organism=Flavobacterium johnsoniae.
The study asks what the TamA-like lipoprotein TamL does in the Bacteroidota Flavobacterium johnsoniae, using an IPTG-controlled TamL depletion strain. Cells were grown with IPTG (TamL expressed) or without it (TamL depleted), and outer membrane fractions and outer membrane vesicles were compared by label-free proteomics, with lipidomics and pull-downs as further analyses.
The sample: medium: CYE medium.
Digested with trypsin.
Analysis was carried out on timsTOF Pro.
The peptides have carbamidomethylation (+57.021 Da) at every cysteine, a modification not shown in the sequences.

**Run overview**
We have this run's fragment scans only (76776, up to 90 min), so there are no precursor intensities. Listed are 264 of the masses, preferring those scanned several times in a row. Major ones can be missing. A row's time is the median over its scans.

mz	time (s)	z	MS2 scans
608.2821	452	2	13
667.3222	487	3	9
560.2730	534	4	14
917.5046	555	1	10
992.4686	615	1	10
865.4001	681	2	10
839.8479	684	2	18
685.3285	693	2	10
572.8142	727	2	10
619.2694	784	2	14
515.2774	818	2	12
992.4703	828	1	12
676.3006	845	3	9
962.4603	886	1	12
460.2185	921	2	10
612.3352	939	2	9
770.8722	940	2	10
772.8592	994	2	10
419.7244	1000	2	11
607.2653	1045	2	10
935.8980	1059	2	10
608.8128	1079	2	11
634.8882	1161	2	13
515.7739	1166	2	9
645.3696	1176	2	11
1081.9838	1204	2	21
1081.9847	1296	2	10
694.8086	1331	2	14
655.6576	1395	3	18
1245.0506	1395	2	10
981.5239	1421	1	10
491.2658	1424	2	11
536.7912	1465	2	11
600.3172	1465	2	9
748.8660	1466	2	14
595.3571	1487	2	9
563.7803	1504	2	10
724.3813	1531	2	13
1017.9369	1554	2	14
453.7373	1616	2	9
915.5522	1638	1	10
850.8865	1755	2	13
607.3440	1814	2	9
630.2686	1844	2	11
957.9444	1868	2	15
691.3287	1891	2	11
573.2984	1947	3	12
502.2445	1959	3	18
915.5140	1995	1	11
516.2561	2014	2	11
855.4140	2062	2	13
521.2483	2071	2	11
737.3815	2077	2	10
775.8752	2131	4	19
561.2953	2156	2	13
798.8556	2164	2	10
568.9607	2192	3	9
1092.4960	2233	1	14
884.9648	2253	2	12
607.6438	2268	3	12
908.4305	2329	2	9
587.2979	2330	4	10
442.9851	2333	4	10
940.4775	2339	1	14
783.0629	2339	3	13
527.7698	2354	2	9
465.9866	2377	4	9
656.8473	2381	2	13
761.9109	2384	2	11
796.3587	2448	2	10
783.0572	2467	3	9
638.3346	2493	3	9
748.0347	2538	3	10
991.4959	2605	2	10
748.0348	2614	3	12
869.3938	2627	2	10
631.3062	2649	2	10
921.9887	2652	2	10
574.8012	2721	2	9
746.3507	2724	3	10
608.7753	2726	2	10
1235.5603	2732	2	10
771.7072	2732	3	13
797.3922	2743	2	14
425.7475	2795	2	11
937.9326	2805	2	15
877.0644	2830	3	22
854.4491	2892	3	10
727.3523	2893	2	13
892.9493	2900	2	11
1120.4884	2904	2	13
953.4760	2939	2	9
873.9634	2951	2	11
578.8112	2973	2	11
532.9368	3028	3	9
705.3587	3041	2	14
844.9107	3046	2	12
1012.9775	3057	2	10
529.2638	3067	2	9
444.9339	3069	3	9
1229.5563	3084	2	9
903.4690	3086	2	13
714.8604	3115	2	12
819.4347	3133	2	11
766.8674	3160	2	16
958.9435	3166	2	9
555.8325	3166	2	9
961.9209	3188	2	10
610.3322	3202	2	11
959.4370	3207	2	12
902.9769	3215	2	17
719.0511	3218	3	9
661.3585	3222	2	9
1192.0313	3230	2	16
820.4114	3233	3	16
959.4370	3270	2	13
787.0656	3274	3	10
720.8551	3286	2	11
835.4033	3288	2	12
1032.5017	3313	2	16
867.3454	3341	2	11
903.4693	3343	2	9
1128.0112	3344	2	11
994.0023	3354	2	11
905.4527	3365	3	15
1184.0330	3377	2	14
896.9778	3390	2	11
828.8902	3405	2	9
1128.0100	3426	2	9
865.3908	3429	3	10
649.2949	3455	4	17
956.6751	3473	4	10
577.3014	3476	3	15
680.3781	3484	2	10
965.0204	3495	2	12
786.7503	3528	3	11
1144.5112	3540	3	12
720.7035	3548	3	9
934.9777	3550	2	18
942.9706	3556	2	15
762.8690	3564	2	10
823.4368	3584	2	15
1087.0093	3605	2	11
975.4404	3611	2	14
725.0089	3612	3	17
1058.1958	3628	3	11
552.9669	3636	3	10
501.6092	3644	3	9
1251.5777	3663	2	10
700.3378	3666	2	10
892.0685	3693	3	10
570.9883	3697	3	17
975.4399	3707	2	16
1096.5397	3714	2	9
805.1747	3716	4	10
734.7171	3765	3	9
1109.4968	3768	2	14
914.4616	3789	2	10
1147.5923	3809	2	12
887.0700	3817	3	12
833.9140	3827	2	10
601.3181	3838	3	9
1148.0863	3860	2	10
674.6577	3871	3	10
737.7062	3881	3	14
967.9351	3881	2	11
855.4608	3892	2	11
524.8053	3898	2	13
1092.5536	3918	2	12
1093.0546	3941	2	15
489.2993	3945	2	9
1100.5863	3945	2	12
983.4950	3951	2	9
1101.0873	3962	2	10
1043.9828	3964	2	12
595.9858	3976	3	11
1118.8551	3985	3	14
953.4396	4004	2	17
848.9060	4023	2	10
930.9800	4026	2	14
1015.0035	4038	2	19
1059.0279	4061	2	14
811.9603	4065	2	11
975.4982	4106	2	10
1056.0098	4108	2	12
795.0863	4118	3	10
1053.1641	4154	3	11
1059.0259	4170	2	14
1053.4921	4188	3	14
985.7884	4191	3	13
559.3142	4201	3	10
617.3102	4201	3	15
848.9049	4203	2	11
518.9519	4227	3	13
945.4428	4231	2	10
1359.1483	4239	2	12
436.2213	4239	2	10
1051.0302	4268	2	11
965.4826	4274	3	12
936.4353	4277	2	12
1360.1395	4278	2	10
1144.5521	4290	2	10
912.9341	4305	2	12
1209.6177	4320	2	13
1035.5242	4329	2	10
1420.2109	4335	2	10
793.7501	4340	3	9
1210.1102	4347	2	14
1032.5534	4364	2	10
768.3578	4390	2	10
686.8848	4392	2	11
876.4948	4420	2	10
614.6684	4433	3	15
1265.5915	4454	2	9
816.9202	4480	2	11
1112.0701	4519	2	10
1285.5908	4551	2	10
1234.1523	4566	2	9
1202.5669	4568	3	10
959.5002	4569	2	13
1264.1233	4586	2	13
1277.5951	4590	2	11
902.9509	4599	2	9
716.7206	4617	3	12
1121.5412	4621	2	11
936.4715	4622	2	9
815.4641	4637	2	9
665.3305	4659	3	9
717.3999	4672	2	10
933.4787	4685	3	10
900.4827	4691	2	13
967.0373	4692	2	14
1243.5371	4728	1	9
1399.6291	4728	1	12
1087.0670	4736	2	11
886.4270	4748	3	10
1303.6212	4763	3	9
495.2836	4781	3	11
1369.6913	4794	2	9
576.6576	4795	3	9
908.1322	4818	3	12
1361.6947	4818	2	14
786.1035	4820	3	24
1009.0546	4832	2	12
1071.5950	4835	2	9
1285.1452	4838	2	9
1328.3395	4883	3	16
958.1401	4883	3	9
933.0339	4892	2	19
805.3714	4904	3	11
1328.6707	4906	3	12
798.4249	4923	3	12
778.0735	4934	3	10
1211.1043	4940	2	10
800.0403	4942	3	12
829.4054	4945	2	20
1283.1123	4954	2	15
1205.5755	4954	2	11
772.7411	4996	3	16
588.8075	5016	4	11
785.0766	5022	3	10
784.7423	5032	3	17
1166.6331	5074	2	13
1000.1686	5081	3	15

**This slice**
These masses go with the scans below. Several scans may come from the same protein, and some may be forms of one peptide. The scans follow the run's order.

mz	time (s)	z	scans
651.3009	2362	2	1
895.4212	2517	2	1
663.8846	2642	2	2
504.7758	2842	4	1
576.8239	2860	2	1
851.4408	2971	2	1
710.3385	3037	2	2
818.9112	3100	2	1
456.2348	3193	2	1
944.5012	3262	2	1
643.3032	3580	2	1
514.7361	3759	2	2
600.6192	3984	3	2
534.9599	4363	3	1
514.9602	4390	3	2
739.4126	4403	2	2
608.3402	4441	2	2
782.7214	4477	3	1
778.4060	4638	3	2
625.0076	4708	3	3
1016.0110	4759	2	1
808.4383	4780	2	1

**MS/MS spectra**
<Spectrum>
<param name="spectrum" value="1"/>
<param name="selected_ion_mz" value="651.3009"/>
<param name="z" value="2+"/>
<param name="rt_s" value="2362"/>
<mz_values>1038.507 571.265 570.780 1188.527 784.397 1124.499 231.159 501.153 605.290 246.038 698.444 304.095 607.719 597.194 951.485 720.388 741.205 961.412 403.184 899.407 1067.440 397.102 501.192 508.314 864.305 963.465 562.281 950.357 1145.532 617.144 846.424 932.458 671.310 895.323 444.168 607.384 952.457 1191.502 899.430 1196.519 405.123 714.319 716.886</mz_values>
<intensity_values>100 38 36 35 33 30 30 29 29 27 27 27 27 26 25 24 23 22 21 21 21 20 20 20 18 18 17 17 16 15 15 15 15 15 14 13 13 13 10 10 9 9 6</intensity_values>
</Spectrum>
Proposed peptide: ISDSDIVDYM[+15.9949]K - fairly confident, 90%
From: Periplasmic chaperone PpiD (SAMN05444388_101527, A0A1M6QR55)
Annotation: b(4) = 403.184, y(5) = 671.310, y(6) = 784.397, y(7) = 899.430, y(10) = 1188.527

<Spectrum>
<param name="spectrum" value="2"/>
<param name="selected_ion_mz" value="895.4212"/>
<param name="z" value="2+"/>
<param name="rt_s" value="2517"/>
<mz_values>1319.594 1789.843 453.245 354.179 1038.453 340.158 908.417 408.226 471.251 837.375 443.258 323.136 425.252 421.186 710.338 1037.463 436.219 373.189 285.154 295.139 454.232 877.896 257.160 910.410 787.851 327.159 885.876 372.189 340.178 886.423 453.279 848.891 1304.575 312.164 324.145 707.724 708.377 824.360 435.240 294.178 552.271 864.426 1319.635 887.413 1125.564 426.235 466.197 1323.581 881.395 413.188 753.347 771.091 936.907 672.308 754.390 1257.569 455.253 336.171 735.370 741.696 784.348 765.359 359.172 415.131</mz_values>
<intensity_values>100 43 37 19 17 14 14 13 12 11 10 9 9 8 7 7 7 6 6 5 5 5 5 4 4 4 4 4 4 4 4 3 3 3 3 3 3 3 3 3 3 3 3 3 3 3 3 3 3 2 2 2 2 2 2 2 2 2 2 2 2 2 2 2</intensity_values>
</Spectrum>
Proposed peptide: GNISVPNAEASTDINCK - fairly confident, 90%
From: Adhesin domain-containing protein (Fjoh_2750, A5FGA4)
Annotation: a(3) = 257.160, b(3) = 285.154, b(4)-H2O = 354.179, b(4) = 372.189, y(3) = 421.186, a(5) = 443.258, b(5)-H2O = 453.245, b(5)-NH3 = 454.232, b(5) = 471.251, b(8)-H2O = 735.370, y(14)++ = 753.347, y(7) = 837.375, b(9)-H2O = 864.426, precursor-H2O++ = 886.423, y(8) = 908.417, y(9) = 1037.463, y(12) = 1319.594, precursor = 1789.843

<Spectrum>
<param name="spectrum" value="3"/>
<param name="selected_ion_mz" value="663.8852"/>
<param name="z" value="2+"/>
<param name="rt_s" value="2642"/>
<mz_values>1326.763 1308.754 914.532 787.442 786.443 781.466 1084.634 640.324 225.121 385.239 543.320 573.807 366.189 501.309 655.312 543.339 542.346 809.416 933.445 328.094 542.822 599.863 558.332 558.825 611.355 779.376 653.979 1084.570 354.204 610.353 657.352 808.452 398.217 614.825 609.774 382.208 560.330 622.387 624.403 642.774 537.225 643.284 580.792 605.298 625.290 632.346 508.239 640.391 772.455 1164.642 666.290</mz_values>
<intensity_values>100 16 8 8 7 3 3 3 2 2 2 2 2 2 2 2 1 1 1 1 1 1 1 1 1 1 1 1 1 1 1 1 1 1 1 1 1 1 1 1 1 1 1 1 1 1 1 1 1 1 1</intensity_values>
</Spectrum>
Proposed peptide: ELGLKVEGPVSAK - fairly confident, 90%
From: Periplasmic chaperone PpiD (SAMN05444388_101527, A0A1M6QR55)
Annotation: b(2)-H2O = 225.121, y(5) = 501.309, y(11)++ = 542.822, y(11)++ iso1 = 543.320, y(6) = 558.332, b(6)-H2O = 622.387, b(6) = 640.391, y(8) = 786.443, b(8)-H2O = 808.452, y(9) = 914.532, y(11) = 1084.634, precursor = 1326.763

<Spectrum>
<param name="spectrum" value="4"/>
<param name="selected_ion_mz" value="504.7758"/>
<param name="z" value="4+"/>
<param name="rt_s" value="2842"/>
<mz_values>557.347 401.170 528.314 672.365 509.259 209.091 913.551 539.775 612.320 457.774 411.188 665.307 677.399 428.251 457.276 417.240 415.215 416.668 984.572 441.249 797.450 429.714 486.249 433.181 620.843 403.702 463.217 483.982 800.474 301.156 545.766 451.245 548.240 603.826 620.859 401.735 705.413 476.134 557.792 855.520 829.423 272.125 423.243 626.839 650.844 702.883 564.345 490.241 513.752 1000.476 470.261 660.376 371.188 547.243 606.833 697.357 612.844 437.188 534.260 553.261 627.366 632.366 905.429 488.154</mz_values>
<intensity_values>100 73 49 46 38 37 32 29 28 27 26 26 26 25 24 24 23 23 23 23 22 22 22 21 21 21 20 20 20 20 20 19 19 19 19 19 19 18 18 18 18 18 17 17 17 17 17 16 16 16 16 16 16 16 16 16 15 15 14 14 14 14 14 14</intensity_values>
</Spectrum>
Proposed peptide: AEAEVYLNAAALKDPANKK - confident, 99%
From: ATP-dependent zinc metalloprotease FtsH (ftsH, A5FGN4)
Annotation: b(3) = 272.125, b(4) = 401.170, internal-ALKD = 428.251, y(8)++ = 457.276, y(8)++ iso1 = 457.774, internal-AEVY = 463.217, y(10)++ = 528.314, y(5) = 557.347, y(12)++ = 620.859, y(6) = 672.365, y(13)++ = 677.399, y(7) = 800.474, y(8) = 913.551, y(9) = 984.572

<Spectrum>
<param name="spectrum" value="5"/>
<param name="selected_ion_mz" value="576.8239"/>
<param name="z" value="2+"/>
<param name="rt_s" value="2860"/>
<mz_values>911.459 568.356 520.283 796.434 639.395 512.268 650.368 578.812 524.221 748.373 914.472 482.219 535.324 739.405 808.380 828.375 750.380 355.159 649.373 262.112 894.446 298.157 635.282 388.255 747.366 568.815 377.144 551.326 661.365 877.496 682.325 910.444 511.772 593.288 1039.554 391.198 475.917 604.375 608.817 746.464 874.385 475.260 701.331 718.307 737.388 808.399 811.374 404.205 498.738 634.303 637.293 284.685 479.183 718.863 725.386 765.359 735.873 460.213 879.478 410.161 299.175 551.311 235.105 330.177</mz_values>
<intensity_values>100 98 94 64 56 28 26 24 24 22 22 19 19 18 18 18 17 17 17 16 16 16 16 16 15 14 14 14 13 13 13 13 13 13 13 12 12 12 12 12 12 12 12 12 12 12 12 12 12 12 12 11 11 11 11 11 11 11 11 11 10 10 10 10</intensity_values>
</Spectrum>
Proposed peptide: LKDFNFLQK - tentative, 50%; or LKDFNFIQK - tentative, 50%
Mass alone cannot separate the I and L versions.
From: ATP-dependent zinc metalloprotease FtsH (ftsH, A5FGN4)
Annotation (first sequence): internal-DFN = 377.144, y(3) = 388.255, internal-KDF = 391.198, y(8)-NH3++ = 511.772, y(8)++ = 520.283, y(4) = 535.324, y(6) = 796.434, y(7) = 911.459, y(8) = 1039.554

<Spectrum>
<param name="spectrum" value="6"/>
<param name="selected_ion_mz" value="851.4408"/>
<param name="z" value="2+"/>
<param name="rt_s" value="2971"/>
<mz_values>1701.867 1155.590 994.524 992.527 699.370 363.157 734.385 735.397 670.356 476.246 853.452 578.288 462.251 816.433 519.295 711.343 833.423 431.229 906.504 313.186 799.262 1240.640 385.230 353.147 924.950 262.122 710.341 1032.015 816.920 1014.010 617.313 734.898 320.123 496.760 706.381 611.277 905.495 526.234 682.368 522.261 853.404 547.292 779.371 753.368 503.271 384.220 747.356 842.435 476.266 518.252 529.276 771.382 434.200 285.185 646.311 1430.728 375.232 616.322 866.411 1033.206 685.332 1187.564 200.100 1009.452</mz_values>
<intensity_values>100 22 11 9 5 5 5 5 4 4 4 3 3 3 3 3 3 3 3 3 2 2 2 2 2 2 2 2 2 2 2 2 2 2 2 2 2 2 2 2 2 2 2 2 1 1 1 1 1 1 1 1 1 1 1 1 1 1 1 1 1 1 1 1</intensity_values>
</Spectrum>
Proposed peptide: AYAGALYSSIKDSEVK - fairly confident, 90%
From: Periplasmic chaperone PpiD (SAMN05444388_101527, A0A1M6QR55)
Annotation: internal-AGAL = 313.186, b(5) = 434.200, y(4) = 462.251, y(9)++ = 496.760, b(6)-H2O = 529.276, b(6) = 547.292, y(10)++ = 578.288, y(12)++ = 670.356, b(7) = 710.341, y(14)++ = 734.385, b(8)-H2O = 779.371, precursor-H2O++ = 842.435, b(9)-H2O = 866.411, y(8) = 905.495, y(9) = 992.527, y(10) = 1155.590, b(12) = 1240.640, precursor = 1701.867

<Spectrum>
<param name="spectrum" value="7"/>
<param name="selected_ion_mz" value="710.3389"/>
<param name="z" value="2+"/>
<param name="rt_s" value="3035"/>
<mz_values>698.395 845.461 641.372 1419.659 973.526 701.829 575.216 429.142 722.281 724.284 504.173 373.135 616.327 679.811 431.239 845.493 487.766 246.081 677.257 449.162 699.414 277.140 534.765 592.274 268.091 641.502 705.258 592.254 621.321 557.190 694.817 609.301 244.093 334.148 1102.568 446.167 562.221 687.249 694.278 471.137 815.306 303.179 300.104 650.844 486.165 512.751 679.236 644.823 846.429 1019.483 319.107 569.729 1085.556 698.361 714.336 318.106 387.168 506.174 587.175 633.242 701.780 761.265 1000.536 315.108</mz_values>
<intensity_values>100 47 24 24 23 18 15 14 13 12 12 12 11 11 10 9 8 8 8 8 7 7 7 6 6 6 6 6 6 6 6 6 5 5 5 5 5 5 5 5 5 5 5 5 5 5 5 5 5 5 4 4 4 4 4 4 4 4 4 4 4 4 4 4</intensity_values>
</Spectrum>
Proposed peptide: AMDEQFGPLGAQR - confident, 99%
From: Periplasmic chaperone PpiD (SAMN05444388_101527, A0A1M6QR55)
Annotation: b(3)-H2O = 300.104, y(2) = 303.179, internal-DEQ = 373.135, b(4)-H2O = 429.142, y(4) = 431.239, b(5) = 575.216, y(11)++ = 609.301, y(6) = 641.372, y(7) = 698.395, precursor-NH3++ = 701.829, b(6)-NH3 = 705.258, b(6) = 722.281, y(8) = 845.461, y(9) = 973.526, y(10)-NH3 = 1085.556, y(10) = 1102.568

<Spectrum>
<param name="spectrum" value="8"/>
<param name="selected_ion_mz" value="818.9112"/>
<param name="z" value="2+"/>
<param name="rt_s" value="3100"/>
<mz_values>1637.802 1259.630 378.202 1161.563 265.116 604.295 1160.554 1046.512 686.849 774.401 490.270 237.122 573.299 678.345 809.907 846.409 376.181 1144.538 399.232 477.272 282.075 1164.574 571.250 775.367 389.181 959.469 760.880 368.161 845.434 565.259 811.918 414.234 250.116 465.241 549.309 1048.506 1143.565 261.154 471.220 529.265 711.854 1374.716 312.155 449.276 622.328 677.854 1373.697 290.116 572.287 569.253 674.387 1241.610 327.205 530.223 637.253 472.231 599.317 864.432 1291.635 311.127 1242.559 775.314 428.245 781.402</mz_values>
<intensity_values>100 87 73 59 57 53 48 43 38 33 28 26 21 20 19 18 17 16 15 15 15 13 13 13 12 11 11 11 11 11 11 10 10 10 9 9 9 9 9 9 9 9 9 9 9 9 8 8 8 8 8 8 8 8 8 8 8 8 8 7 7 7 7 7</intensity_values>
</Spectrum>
Proposed peptide: TYIVNSNAGIDIDNK - confident, 99%
From: Adhesin domain-containing protein (Fjoh_2750, A5FGA4)
Annotation: a(2) = 237.122, y(2) = 261.154, b(2) = 265.116, internal-IVN = 327.205, y(3) = 376.181, b(3) = 378.202, internal-IVNS = 414.234, a(4) = 449.276, y(4)-NH3 = 472.231, b(4) = 477.272, b(5)-H2O = 573.299, y(5) = 604.295, y(13)-H2O++ = 677.854, b(6) = 678.345, y(13)++ = 686.849, y(7) = 774.401, b(7)-NH3 = 775.367, precursor-H2O++ = 809.907, y(8) = 845.434, b(8)-NH3 = 846.409, y(9) = 959.469, y(10) = 1046.512, y(11) = 1160.554, y(11) iso1 = 1161.563, y(12)-H2O = 1241.610, y(12) = 1259.630

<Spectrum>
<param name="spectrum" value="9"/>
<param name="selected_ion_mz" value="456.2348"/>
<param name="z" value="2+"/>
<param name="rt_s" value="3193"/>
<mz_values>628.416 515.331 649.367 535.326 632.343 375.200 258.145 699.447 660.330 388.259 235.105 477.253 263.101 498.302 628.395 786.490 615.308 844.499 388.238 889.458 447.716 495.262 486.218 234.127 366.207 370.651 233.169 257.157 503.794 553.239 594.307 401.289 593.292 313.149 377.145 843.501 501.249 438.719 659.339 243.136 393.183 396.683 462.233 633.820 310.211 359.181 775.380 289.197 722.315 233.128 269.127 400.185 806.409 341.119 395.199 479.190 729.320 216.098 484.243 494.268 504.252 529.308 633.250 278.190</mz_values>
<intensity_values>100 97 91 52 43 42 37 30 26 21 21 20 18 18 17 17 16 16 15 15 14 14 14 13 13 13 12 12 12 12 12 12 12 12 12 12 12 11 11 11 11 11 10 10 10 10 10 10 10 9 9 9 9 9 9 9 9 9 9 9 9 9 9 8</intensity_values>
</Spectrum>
Proposed peptide: DFNFLQK - tentative, 40%; or DFNFIQK - tentative, 40%; or something else - doubtful, 20%
Mass alone cannot separate the I and L versions.
From: ATP-dependent zinc metalloprotease FtsH (ftsH, A5FGN4)
Annotation (first sequence): a(2) = 235.105, y(2)-NH3 = 258.145, b(2) = 263.101, internal-NFL = 375.200, b(3) = 377.145, y(3) = 388.259, precursor-NH3++ = 447.716, y(4) = 535.326, y(5)-NH3 = 632.343, y(5) = 649.367

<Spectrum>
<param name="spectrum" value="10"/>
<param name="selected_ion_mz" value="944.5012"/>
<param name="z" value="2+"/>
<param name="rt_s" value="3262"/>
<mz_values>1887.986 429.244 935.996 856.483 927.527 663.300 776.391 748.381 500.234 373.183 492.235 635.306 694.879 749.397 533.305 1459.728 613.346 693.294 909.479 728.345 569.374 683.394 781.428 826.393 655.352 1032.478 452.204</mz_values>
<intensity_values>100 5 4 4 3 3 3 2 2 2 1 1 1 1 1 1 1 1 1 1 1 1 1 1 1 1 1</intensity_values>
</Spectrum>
Proposed peptide: AEAEVYLNAAALKDPANK - fairly confident, 90%
From: ATP-dependent zinc metalloprotease FtsH (ftsH, A5FGN4)
Annotation: y(4) = 429.244, b(5) = 500.234, y(12)++ = 613.346, a(6) = 635.306, y(6)-NH3 = 655.352, b(6) = 663.300, y(13)++ = 694.879, a(7) = 748.381, b(7) = 776.391, y(8) = 856.483, y(9) = 927.527, precursor-NH3++ = 935.996, b(14) = 1459.728, precursor = 1887.986

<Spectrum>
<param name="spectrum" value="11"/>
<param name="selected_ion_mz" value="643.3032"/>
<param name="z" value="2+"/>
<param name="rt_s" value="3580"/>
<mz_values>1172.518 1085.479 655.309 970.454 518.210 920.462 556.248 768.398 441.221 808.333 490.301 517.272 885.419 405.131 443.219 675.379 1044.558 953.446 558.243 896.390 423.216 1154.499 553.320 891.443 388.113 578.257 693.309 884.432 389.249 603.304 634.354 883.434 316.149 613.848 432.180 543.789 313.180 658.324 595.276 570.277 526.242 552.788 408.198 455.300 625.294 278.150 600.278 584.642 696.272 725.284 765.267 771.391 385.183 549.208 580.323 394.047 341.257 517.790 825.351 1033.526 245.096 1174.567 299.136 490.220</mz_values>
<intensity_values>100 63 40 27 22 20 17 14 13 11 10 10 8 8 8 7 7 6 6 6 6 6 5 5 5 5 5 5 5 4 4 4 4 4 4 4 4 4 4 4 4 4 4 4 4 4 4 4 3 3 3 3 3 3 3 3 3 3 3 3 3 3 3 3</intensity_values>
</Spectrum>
Against scan 1, the neutral mass is about 16.00 Da lighter. Shifted by that mass: scan 1's y(5) to 655.309, y(6) to 768.398, y(7) to 883.434, y(10) to 1172.518.
Proposed peptide: ISDSDIVDYMK - confident, 99%
From: Periplasmic chaperone PpiD (SAMN05444388_101527, A0A1M6QR55)
Annotation: y(2) = 278.150, b(3) = 316.149, y(3) = 441.221, b(5) = 518.210, y(4) = 556.248, y(10)-NH3++ = 578.257, y(5) = 655.309, y(6) = 768.398, y(7) = 883.434, y(7) iso1 = 884.432, y(8)-NH3 = 953.446, y(8) = 970.454, y(9) = 1085.479, y(10)-H2O = 1154.499, y(10) = 1172.518

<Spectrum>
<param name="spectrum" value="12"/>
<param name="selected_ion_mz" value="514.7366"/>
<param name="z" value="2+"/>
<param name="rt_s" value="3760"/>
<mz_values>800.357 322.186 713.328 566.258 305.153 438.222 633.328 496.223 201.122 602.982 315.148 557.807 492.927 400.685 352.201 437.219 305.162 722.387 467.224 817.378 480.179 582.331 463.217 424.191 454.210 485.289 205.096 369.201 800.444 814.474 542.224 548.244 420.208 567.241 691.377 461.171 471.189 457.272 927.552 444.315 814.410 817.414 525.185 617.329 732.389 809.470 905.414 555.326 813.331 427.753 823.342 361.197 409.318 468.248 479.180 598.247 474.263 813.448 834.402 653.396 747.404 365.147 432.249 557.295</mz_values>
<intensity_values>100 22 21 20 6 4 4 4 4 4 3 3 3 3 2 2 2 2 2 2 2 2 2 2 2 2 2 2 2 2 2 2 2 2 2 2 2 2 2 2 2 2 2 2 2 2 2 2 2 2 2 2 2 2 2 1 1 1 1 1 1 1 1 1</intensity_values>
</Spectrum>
Proposed peptide: DISFEDFR - confident, 99%
From: Periplasmic chaperone PpiD (SAMN05444388_101527, A0A1M6QR55)
Annotation: a(2) = 201.122, y(2)-NH3 = 305.162, y(2) = 322.186, y(6)++ = 400.685, y(3) = 437.219, b(4) = 463.217, internal-SFED = 479.180, y(4)-H2O = 548.244, y(4) = 566.258, y(5) = 713.328, y(6) = 800.357

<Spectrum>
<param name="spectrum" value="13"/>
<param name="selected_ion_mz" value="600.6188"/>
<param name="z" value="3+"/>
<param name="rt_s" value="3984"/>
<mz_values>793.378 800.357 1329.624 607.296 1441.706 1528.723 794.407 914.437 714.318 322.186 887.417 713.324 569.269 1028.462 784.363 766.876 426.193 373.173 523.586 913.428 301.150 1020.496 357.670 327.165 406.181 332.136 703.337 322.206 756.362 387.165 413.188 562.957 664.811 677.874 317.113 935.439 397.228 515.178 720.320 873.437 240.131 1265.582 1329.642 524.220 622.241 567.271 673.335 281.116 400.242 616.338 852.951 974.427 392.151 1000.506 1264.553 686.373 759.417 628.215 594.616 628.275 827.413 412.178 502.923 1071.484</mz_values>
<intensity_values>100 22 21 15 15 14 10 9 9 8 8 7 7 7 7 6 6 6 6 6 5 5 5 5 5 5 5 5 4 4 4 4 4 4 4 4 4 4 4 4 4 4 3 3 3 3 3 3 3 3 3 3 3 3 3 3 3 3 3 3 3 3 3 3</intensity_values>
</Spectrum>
Relative to scan 12, the neutral mass is about 771.38 Da heavier. Shared peaks include scan 12's y(2), y(5) and y(6).
Proposed peptide: DVGSIDGKDISFEDFR - confident, 99%
From: Periplasmic chaperone PpiD (SAMN05444388_101527, A0A1M6QR55)
Annotation: internal-DGK = 301.150, y(2) = 322.186, internal-GSID = 373.173, precursor-H2O+++ = 594.616, y(10)++ = 607.296, y(11)++ = 664.811, y(5) = 713.324, y(13)-NH3++ = 756.362, y(14)-H2O++ = 784.363, y(14)++ = 793.378, y(6) = 800.357, b(9) = 887.417, y(7) = 913.428, b(10) = 1000.506, y(8) = 1028.462, y(12) = 1441.706, y(13) = 1528.723

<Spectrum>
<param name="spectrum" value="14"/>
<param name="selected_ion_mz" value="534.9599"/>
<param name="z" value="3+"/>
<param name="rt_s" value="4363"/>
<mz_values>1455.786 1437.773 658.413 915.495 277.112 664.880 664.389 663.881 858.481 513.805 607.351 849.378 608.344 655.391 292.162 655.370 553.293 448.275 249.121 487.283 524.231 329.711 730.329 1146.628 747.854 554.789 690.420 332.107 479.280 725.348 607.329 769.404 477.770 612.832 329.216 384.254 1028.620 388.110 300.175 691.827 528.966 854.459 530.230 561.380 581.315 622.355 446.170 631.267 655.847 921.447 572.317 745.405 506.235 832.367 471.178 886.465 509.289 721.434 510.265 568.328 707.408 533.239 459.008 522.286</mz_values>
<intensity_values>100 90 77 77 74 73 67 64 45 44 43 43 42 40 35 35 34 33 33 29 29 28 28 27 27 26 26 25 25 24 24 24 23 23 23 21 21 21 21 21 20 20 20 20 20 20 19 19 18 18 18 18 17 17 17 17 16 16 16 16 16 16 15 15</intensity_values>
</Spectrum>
Proposed peptide: FELANIGHVIAQYK - confident, 99%
From: Periplasmic chaperone PpiD (SAMN05444388_101527, A0A1M6QR55)
Annotation: a(2) = 249.121, y(2)-H2O = 292.162, precursor-H2O+++ = 528.966, y(11)++ = 607.329, y(5) = 622.355, y(12)-NH3++ = 655.370, y(12)++ = 663.881, y(6) = 721.434, y(7) = 858.481, y(8) = 915.495, y(13)-H2O = 1437.773, y(13) = 1455.786

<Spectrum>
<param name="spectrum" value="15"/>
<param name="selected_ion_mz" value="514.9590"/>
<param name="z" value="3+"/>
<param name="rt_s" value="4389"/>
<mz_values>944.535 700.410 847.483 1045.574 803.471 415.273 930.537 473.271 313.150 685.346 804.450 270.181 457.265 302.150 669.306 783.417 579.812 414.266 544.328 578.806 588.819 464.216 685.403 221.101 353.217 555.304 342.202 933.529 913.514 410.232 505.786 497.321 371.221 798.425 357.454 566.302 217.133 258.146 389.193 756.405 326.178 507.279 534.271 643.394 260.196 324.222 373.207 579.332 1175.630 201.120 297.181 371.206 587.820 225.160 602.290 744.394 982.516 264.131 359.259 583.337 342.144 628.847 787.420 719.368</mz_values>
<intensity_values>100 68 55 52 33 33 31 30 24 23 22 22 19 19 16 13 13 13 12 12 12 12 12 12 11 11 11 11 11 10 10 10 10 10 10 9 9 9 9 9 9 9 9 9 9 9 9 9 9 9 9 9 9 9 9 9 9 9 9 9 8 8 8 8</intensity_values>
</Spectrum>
Proposed peptide: VGLVETPFGFHVIK - confident, 99%
From: Periplasmic chaperone PpiD (SAMN05444388_101527, A0A1M6QR55)
Annotation: y(2) = 260.196, b(3) = 270.181, internal-PFG = 302.150, y(6)-NH3++ = 342.202, y(3) = 359.259, y(10)-H2O++ = 578.806, y(10)++ = 587.820, y(11)-NH3++ = 628.847, y(5) = 643.394, internal-PFGFHV = 685.346, y(6) = 700.410, y(7) = 847.483, y(8) = 944.535, y(9) = 1045.574

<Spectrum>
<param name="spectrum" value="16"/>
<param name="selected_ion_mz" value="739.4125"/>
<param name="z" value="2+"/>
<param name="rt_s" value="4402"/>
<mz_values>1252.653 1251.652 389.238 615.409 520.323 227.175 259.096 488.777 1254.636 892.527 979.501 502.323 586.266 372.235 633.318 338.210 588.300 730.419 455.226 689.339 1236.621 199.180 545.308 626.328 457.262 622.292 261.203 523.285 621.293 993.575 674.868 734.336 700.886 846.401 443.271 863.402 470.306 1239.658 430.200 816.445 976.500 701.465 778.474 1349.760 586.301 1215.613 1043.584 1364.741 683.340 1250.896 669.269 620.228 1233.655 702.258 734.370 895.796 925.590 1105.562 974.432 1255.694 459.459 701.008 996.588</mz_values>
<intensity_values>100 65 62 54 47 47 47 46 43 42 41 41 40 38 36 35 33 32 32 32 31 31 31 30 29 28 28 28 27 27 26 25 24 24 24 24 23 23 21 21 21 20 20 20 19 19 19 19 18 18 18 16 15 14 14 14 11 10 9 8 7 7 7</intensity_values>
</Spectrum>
Proposed peptide: LIEETNYLLELK - confident, 99%
From: Protein kinase domain-containing protein (Fjoh_0062, A5FNW3)
Annotation: a(2) = 199.180, b(2) = 227.175, b(3)-H2O = 338.210, y(3) = 389.238, y(8)-NH3++ = 488.777, y(4) = 502.323, b(5) = 586.301, y(5) = 615.409, y(10)++ = 626.328, precursor-H2O++ = 730.419, y(6) = 778.474, b(7)-NH3 = 846.401, b(7) = 863.402, y(7) = 892.527, b(8) = 976.500, y(8) = 993.575, y(9)-NH3 = 1105.562, y(10)-H2O = 1233.655, y(10) = 1251.652, y(10) iso1 = 1252.653, y(11) = 1364.741

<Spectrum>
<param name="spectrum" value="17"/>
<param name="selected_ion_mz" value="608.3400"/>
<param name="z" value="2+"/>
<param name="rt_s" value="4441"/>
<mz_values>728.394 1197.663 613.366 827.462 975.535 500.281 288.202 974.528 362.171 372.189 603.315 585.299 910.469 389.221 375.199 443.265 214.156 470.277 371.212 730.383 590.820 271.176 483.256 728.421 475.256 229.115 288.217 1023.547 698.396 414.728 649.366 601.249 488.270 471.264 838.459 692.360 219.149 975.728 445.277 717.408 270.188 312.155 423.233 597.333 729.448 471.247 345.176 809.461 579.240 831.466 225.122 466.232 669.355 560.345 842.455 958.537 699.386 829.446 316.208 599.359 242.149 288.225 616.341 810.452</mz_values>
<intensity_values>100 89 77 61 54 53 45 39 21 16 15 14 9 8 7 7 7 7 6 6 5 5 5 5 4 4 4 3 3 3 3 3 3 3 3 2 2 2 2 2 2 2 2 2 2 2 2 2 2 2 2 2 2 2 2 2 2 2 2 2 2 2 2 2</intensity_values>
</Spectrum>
Proposed peptide: QIFVDLPDIR - confident, 99%
From: ATP-dependent zinc metalloprotease FtsH (ftsH, A5FGN4)
Annotation: a(2) = 214.156, b(2)-NH3 = 225.122, b(2) = 242.149, y(2)-NH3 = 271.176, y(2) = 288.202, internal-FVD = 362.171, b(3)-NH3 = 372.189, b(3) = 389.221, b(4)-H2O = 470.277, b(4)-NH3 = 471.264, internal-IFVD = 475.256, y(4)-NH3 = 483.256, y(4) = 500.281, b(5)-H2O = 585.299, b(5) = 603.315, y(5) = 613.366, y(6) = 728.394, y(7) = 827.462, b(8)-H2O = 910.469, y(8) = 974.528, b(9)-H2O = 1023.547

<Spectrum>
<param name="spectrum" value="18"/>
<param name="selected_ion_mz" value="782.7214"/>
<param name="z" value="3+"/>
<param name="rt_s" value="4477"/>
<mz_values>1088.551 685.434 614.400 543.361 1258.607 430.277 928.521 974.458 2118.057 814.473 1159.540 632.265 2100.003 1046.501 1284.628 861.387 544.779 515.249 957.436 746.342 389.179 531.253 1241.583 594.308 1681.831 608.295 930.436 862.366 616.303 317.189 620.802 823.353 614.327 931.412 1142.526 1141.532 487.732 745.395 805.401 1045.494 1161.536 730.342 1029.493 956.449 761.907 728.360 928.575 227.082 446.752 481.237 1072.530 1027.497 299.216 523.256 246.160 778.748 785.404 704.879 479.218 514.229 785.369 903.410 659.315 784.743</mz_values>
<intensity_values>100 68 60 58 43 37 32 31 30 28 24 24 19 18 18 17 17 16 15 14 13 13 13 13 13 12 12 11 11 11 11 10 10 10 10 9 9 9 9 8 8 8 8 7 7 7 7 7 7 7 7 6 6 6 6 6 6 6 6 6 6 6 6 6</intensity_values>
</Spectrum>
Proposed peptide: QTPGFSGADIANVCNEAALIAAR - confident, 99%
From: ATP-dependent zinc metalloprotease FtsH (ftsH, A5FGN4)
Annotation: y(2) = 246.160, y(3) = 317.189, internal-PGFS = 389.179, y(4) = 430.277, b(5)-NH3 = 514.229, b(5) = 531.253, y(5) = 543.361, y(10)++ = 544.779, y(11)++ = 594.308, y(6) = 614.400, y(7) = 685.434, b(8) = 746.342, y(8) = 814.473, y(9) = 928.521, b(10)-H2O = 956.449, b(10)-NH3 = 957.436, b(10) = 974.458, b(11)-H2O = 1027.497, b(11) = 1045.494, y(10) = 1088.551, b(12)-H2O = 1141.532, b(12)-NH3 = 1142.526, b(12) = 1159.540, b(13)-NH3 = 1241.583, b(13) = 1258.607, y(12)-NH3 = 1284.628, y(21)-NH3 = 2100.003

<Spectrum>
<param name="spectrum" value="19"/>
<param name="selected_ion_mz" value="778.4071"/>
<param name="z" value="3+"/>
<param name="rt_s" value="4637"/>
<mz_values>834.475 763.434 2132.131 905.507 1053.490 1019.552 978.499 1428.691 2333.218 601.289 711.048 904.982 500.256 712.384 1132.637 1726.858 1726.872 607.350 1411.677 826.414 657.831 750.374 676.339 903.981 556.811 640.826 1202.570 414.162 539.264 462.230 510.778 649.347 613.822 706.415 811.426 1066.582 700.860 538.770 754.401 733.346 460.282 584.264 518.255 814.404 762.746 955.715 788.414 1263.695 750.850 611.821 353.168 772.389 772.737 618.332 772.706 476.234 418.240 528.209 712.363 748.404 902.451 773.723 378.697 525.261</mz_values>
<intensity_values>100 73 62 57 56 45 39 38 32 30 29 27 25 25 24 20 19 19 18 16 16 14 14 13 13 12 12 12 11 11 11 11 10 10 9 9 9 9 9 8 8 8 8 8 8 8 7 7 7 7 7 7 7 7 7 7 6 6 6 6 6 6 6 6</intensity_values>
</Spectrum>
Proposed peptide: SDPNIGKNPMFLNAAGVFDVVK - confident, 99%
From: Periplasmic chaperone PpiD (SAMN05444388_101527, A0A1M6QR55)
Annotation: b(4) = 414.162, y(4) = 460.282, b(9)++ = 462.230, b(6) = 584.264, b(11)++ = 601.289, y(5) = 607.350, b(12)++ = 657.831, y(6) = 706.415, y(20)+++ = 711.048, b(7) = 712.363, b(14)++ = 750.374, y(14)++ = 754.401, y(7) = 763.434, precursor-H2O+++ = 772.389, precursor-NH3+++ = 772.737, y(15)++ = 811.426, b(16)++ = 814.404, b(8) = 826.414, y(8) = 834.475, y(17)++ = 903.981, y(9) = 905.507, y(10) = 1019.552, y(11) = 1132.637, b(13)-NH3 = 1411.677, b(13) = 1428.691, b(17) = 1726.858

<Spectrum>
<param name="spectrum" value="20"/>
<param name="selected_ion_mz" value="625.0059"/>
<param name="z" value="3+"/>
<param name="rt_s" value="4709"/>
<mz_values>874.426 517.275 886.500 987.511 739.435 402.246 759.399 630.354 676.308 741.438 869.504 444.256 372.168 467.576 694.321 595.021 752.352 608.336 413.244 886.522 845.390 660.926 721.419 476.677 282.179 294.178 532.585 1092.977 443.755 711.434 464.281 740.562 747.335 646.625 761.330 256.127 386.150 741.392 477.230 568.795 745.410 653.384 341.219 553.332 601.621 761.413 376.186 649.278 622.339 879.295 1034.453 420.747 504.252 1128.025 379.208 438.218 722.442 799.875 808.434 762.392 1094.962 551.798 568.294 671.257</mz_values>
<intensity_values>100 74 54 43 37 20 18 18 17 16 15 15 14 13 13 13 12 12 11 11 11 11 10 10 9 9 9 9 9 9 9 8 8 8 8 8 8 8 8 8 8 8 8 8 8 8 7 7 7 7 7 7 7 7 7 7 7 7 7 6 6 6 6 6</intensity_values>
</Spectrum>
Proposed peptide: EKSPAIIFIDEIDAVGR - confident, 99%
From: ATP-dependent zinc metalloprotease FtsH (ftsH, A5FGN4)
Annotation: internal-SPA = 256.127, internal-PAI = 282.179, internal-FID = 376.186, y(4) = 402.246, b(8)++ = 443.755, y(5) = 517.275, b(6)-H2O = 608.336, y(6) = 630.354, b(7)-H2O = 721.419, b(7) = 739.435, y(7)-H2O = 741.392, y(7) = 759.399, y(15)++ = 808.434, y(8) = 874.426, b(8) = 886.500, y(9) = 987.511

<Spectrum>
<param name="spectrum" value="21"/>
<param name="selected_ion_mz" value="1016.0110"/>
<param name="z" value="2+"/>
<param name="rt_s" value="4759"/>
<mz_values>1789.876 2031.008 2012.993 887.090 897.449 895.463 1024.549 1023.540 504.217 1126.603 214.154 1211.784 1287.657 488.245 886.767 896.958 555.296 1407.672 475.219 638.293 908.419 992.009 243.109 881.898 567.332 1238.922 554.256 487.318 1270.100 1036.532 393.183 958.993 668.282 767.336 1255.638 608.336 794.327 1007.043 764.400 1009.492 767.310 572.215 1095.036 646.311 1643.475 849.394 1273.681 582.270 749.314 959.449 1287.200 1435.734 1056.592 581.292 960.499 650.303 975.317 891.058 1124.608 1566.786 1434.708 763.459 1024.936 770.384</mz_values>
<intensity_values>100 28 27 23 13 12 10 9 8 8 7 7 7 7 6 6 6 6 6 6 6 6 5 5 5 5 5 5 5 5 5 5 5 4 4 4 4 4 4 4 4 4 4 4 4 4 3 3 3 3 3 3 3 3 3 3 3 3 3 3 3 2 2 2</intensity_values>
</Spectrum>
Proposed peptide: QIPEEFYTPYFELINK - fairly confident, 90%
From: Protein kinase domain-containing protein (Fjoh_0062, A5FNW3)
Annotation: a(2) = 214.154, y(4) = 487.318, y(8) = 1023.540, y(8) iso1 = 1024.549, y(9) = 1124.608, y(10) = 1287.657, y(11) = 1434.708, y(14) = 1789.876, precursor = 2031.008

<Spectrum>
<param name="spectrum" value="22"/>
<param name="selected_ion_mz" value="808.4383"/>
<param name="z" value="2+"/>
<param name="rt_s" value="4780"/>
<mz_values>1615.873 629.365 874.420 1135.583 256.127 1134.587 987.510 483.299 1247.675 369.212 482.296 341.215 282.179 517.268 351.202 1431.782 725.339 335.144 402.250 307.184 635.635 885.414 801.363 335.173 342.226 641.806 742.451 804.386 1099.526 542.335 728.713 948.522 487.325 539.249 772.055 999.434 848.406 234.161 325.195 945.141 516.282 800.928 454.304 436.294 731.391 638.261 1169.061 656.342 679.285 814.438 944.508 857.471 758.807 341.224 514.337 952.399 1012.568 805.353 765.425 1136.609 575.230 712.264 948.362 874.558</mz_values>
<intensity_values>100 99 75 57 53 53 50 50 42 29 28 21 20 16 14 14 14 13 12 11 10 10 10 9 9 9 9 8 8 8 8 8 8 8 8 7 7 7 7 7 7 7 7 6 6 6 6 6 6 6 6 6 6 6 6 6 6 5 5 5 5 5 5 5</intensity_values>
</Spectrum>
Compared with scan 20, the neutral mass is about 257.13 Da lighter. Recurring here: that scan's y(4), y(5), y(8) and y(9). Shifted by that mass: that scan's b(7) to 482.296 (b(5) here), b(8) to 629.365 (b(6) here).
Proposed peptide: SPAIIFIDEIDAVGR - confident, 99%
From: ATP-dependent zinc metalloprotease FtsH (ftsH, A5FGN4)
Annotation: b(3) = 256.127, internal-PAI = 282.179, a(4) = 341.215, b(4)-H2O = 351.202, b(4) = 369.212, y(4) = 402.250, a(5) = 454.304, b(5) = 482.296, internal-IIFI = 487.325, y(5) = 517.268, internal-PAIIF = 542.335, b(6) = 629.365, b(7) = 742.451, b(8) = 857.471, y(8) = 874.420, y(9) = 987.510, y(10) = 1134.587, y(10) iso1 = 1135.583, y(11) = 1247.675, y(13) = 1431.782, precursor = 1615.873

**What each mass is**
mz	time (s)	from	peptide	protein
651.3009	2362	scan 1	ISDSDIVDYM[+15.9949]K	Periplasmic chaperone PpiD (A0A1M6QR55)
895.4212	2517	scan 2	GNISVPNAEASTDINCK	Adhesin domain-containing protein (A5FGA4)
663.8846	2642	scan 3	ELGLKVEGPVSAK	Periplasmic chaperone PpiD (A0A1M6QR55)
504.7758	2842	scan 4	AEAEVYLNAAALKDPANKK	ftsH
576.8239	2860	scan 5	LKDFNFLQK (I or L uncertain)	ftsH
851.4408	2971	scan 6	AYAGALYSSIKDSEVK	Periplasmic chaperone PpiD (A0A1M6QR55)
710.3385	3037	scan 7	AMDEQFGPLGAQR	Periplasmic chaperone PpiD (A0A1M6QR55)
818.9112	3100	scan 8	TYIVNSNAGIDIDNK	Adhesin domain-containing protein (A5FGA4)
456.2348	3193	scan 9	DFNFLQK (I or L uncertain)	ftsH
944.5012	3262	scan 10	AEAEVYLNAAALKDPANK	ftsH
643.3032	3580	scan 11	ISDSDIVDYMK	Periplasmic chaperone PpiD (A0A1M6QR55)
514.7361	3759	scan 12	DISFEDFR	Periplasmic chaperone PpiD (A0A1M6QR55)
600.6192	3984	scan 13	DVGSIDGKDISFEDFR	Periplasmic chaperone PpiD (A0A1M6QR55)
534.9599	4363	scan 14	FELANIGHVIAQYK	Periplasmic chaperone PpiD (A0A1M6QR55)
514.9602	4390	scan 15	VGLVETPFGFHVIK	Periplasmic chaperone PpiD (A0A1M6QR55)
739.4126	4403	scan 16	LIEETNYLLELK	Protein kinase domain-containing protein (A5FNW3)
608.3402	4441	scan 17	QIFVDLPDIR	ftsH
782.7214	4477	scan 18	QTPGFSGADIANVCNEAALIAAR	ftsH
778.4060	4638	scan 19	SDPNIGKNPMFLNAAGVFDVVK	Periplasmic chaperone PpiD (A0A1M6QR55)
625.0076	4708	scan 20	EKSPAIIFIDEIDAVGR	ftsH
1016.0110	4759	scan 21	QIPEEFYTPYFELINK	Protein kinase domain-containing protein (A5FNW3)
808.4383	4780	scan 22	SPAIIFIDEIDAVGR	ftsH

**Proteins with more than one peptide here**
- Scans 1, 3, 6, 7, 11, 12, 13, 14, 15 and 19: 9 peptides of Periplasmic chaperone PpiD (SAMN05444388_101527, A0A1M6QR55). These scans cover residues 42-57, 111-132, 192-218, 431-444, 493-518 and 537-550 of its 699 residues.
- Scans 2 and 8: 2 peptides of Adhesin domain-containing protein (Fjoh_2750, A5FGA4). These scans cover residues 35-49 and 138-154 of its 352 residues.
- Scans 4, 5, 9, 10, 17, 18, 20 and 22: 8 peptides of ATP-dependent zinc metalloprotease FtsH (ftsH, A5FGN4). These scans cover residues 68-86, 124-132, 282-298, 357-366 and 393-415 of its 641 residues.
- Scans 16 and 21: 2 peptides of Protein kinase domain-containing protein (Fjoh_0062, A5FNW3). These scans cover residues 191-202 and 303-318 of its 434 residues.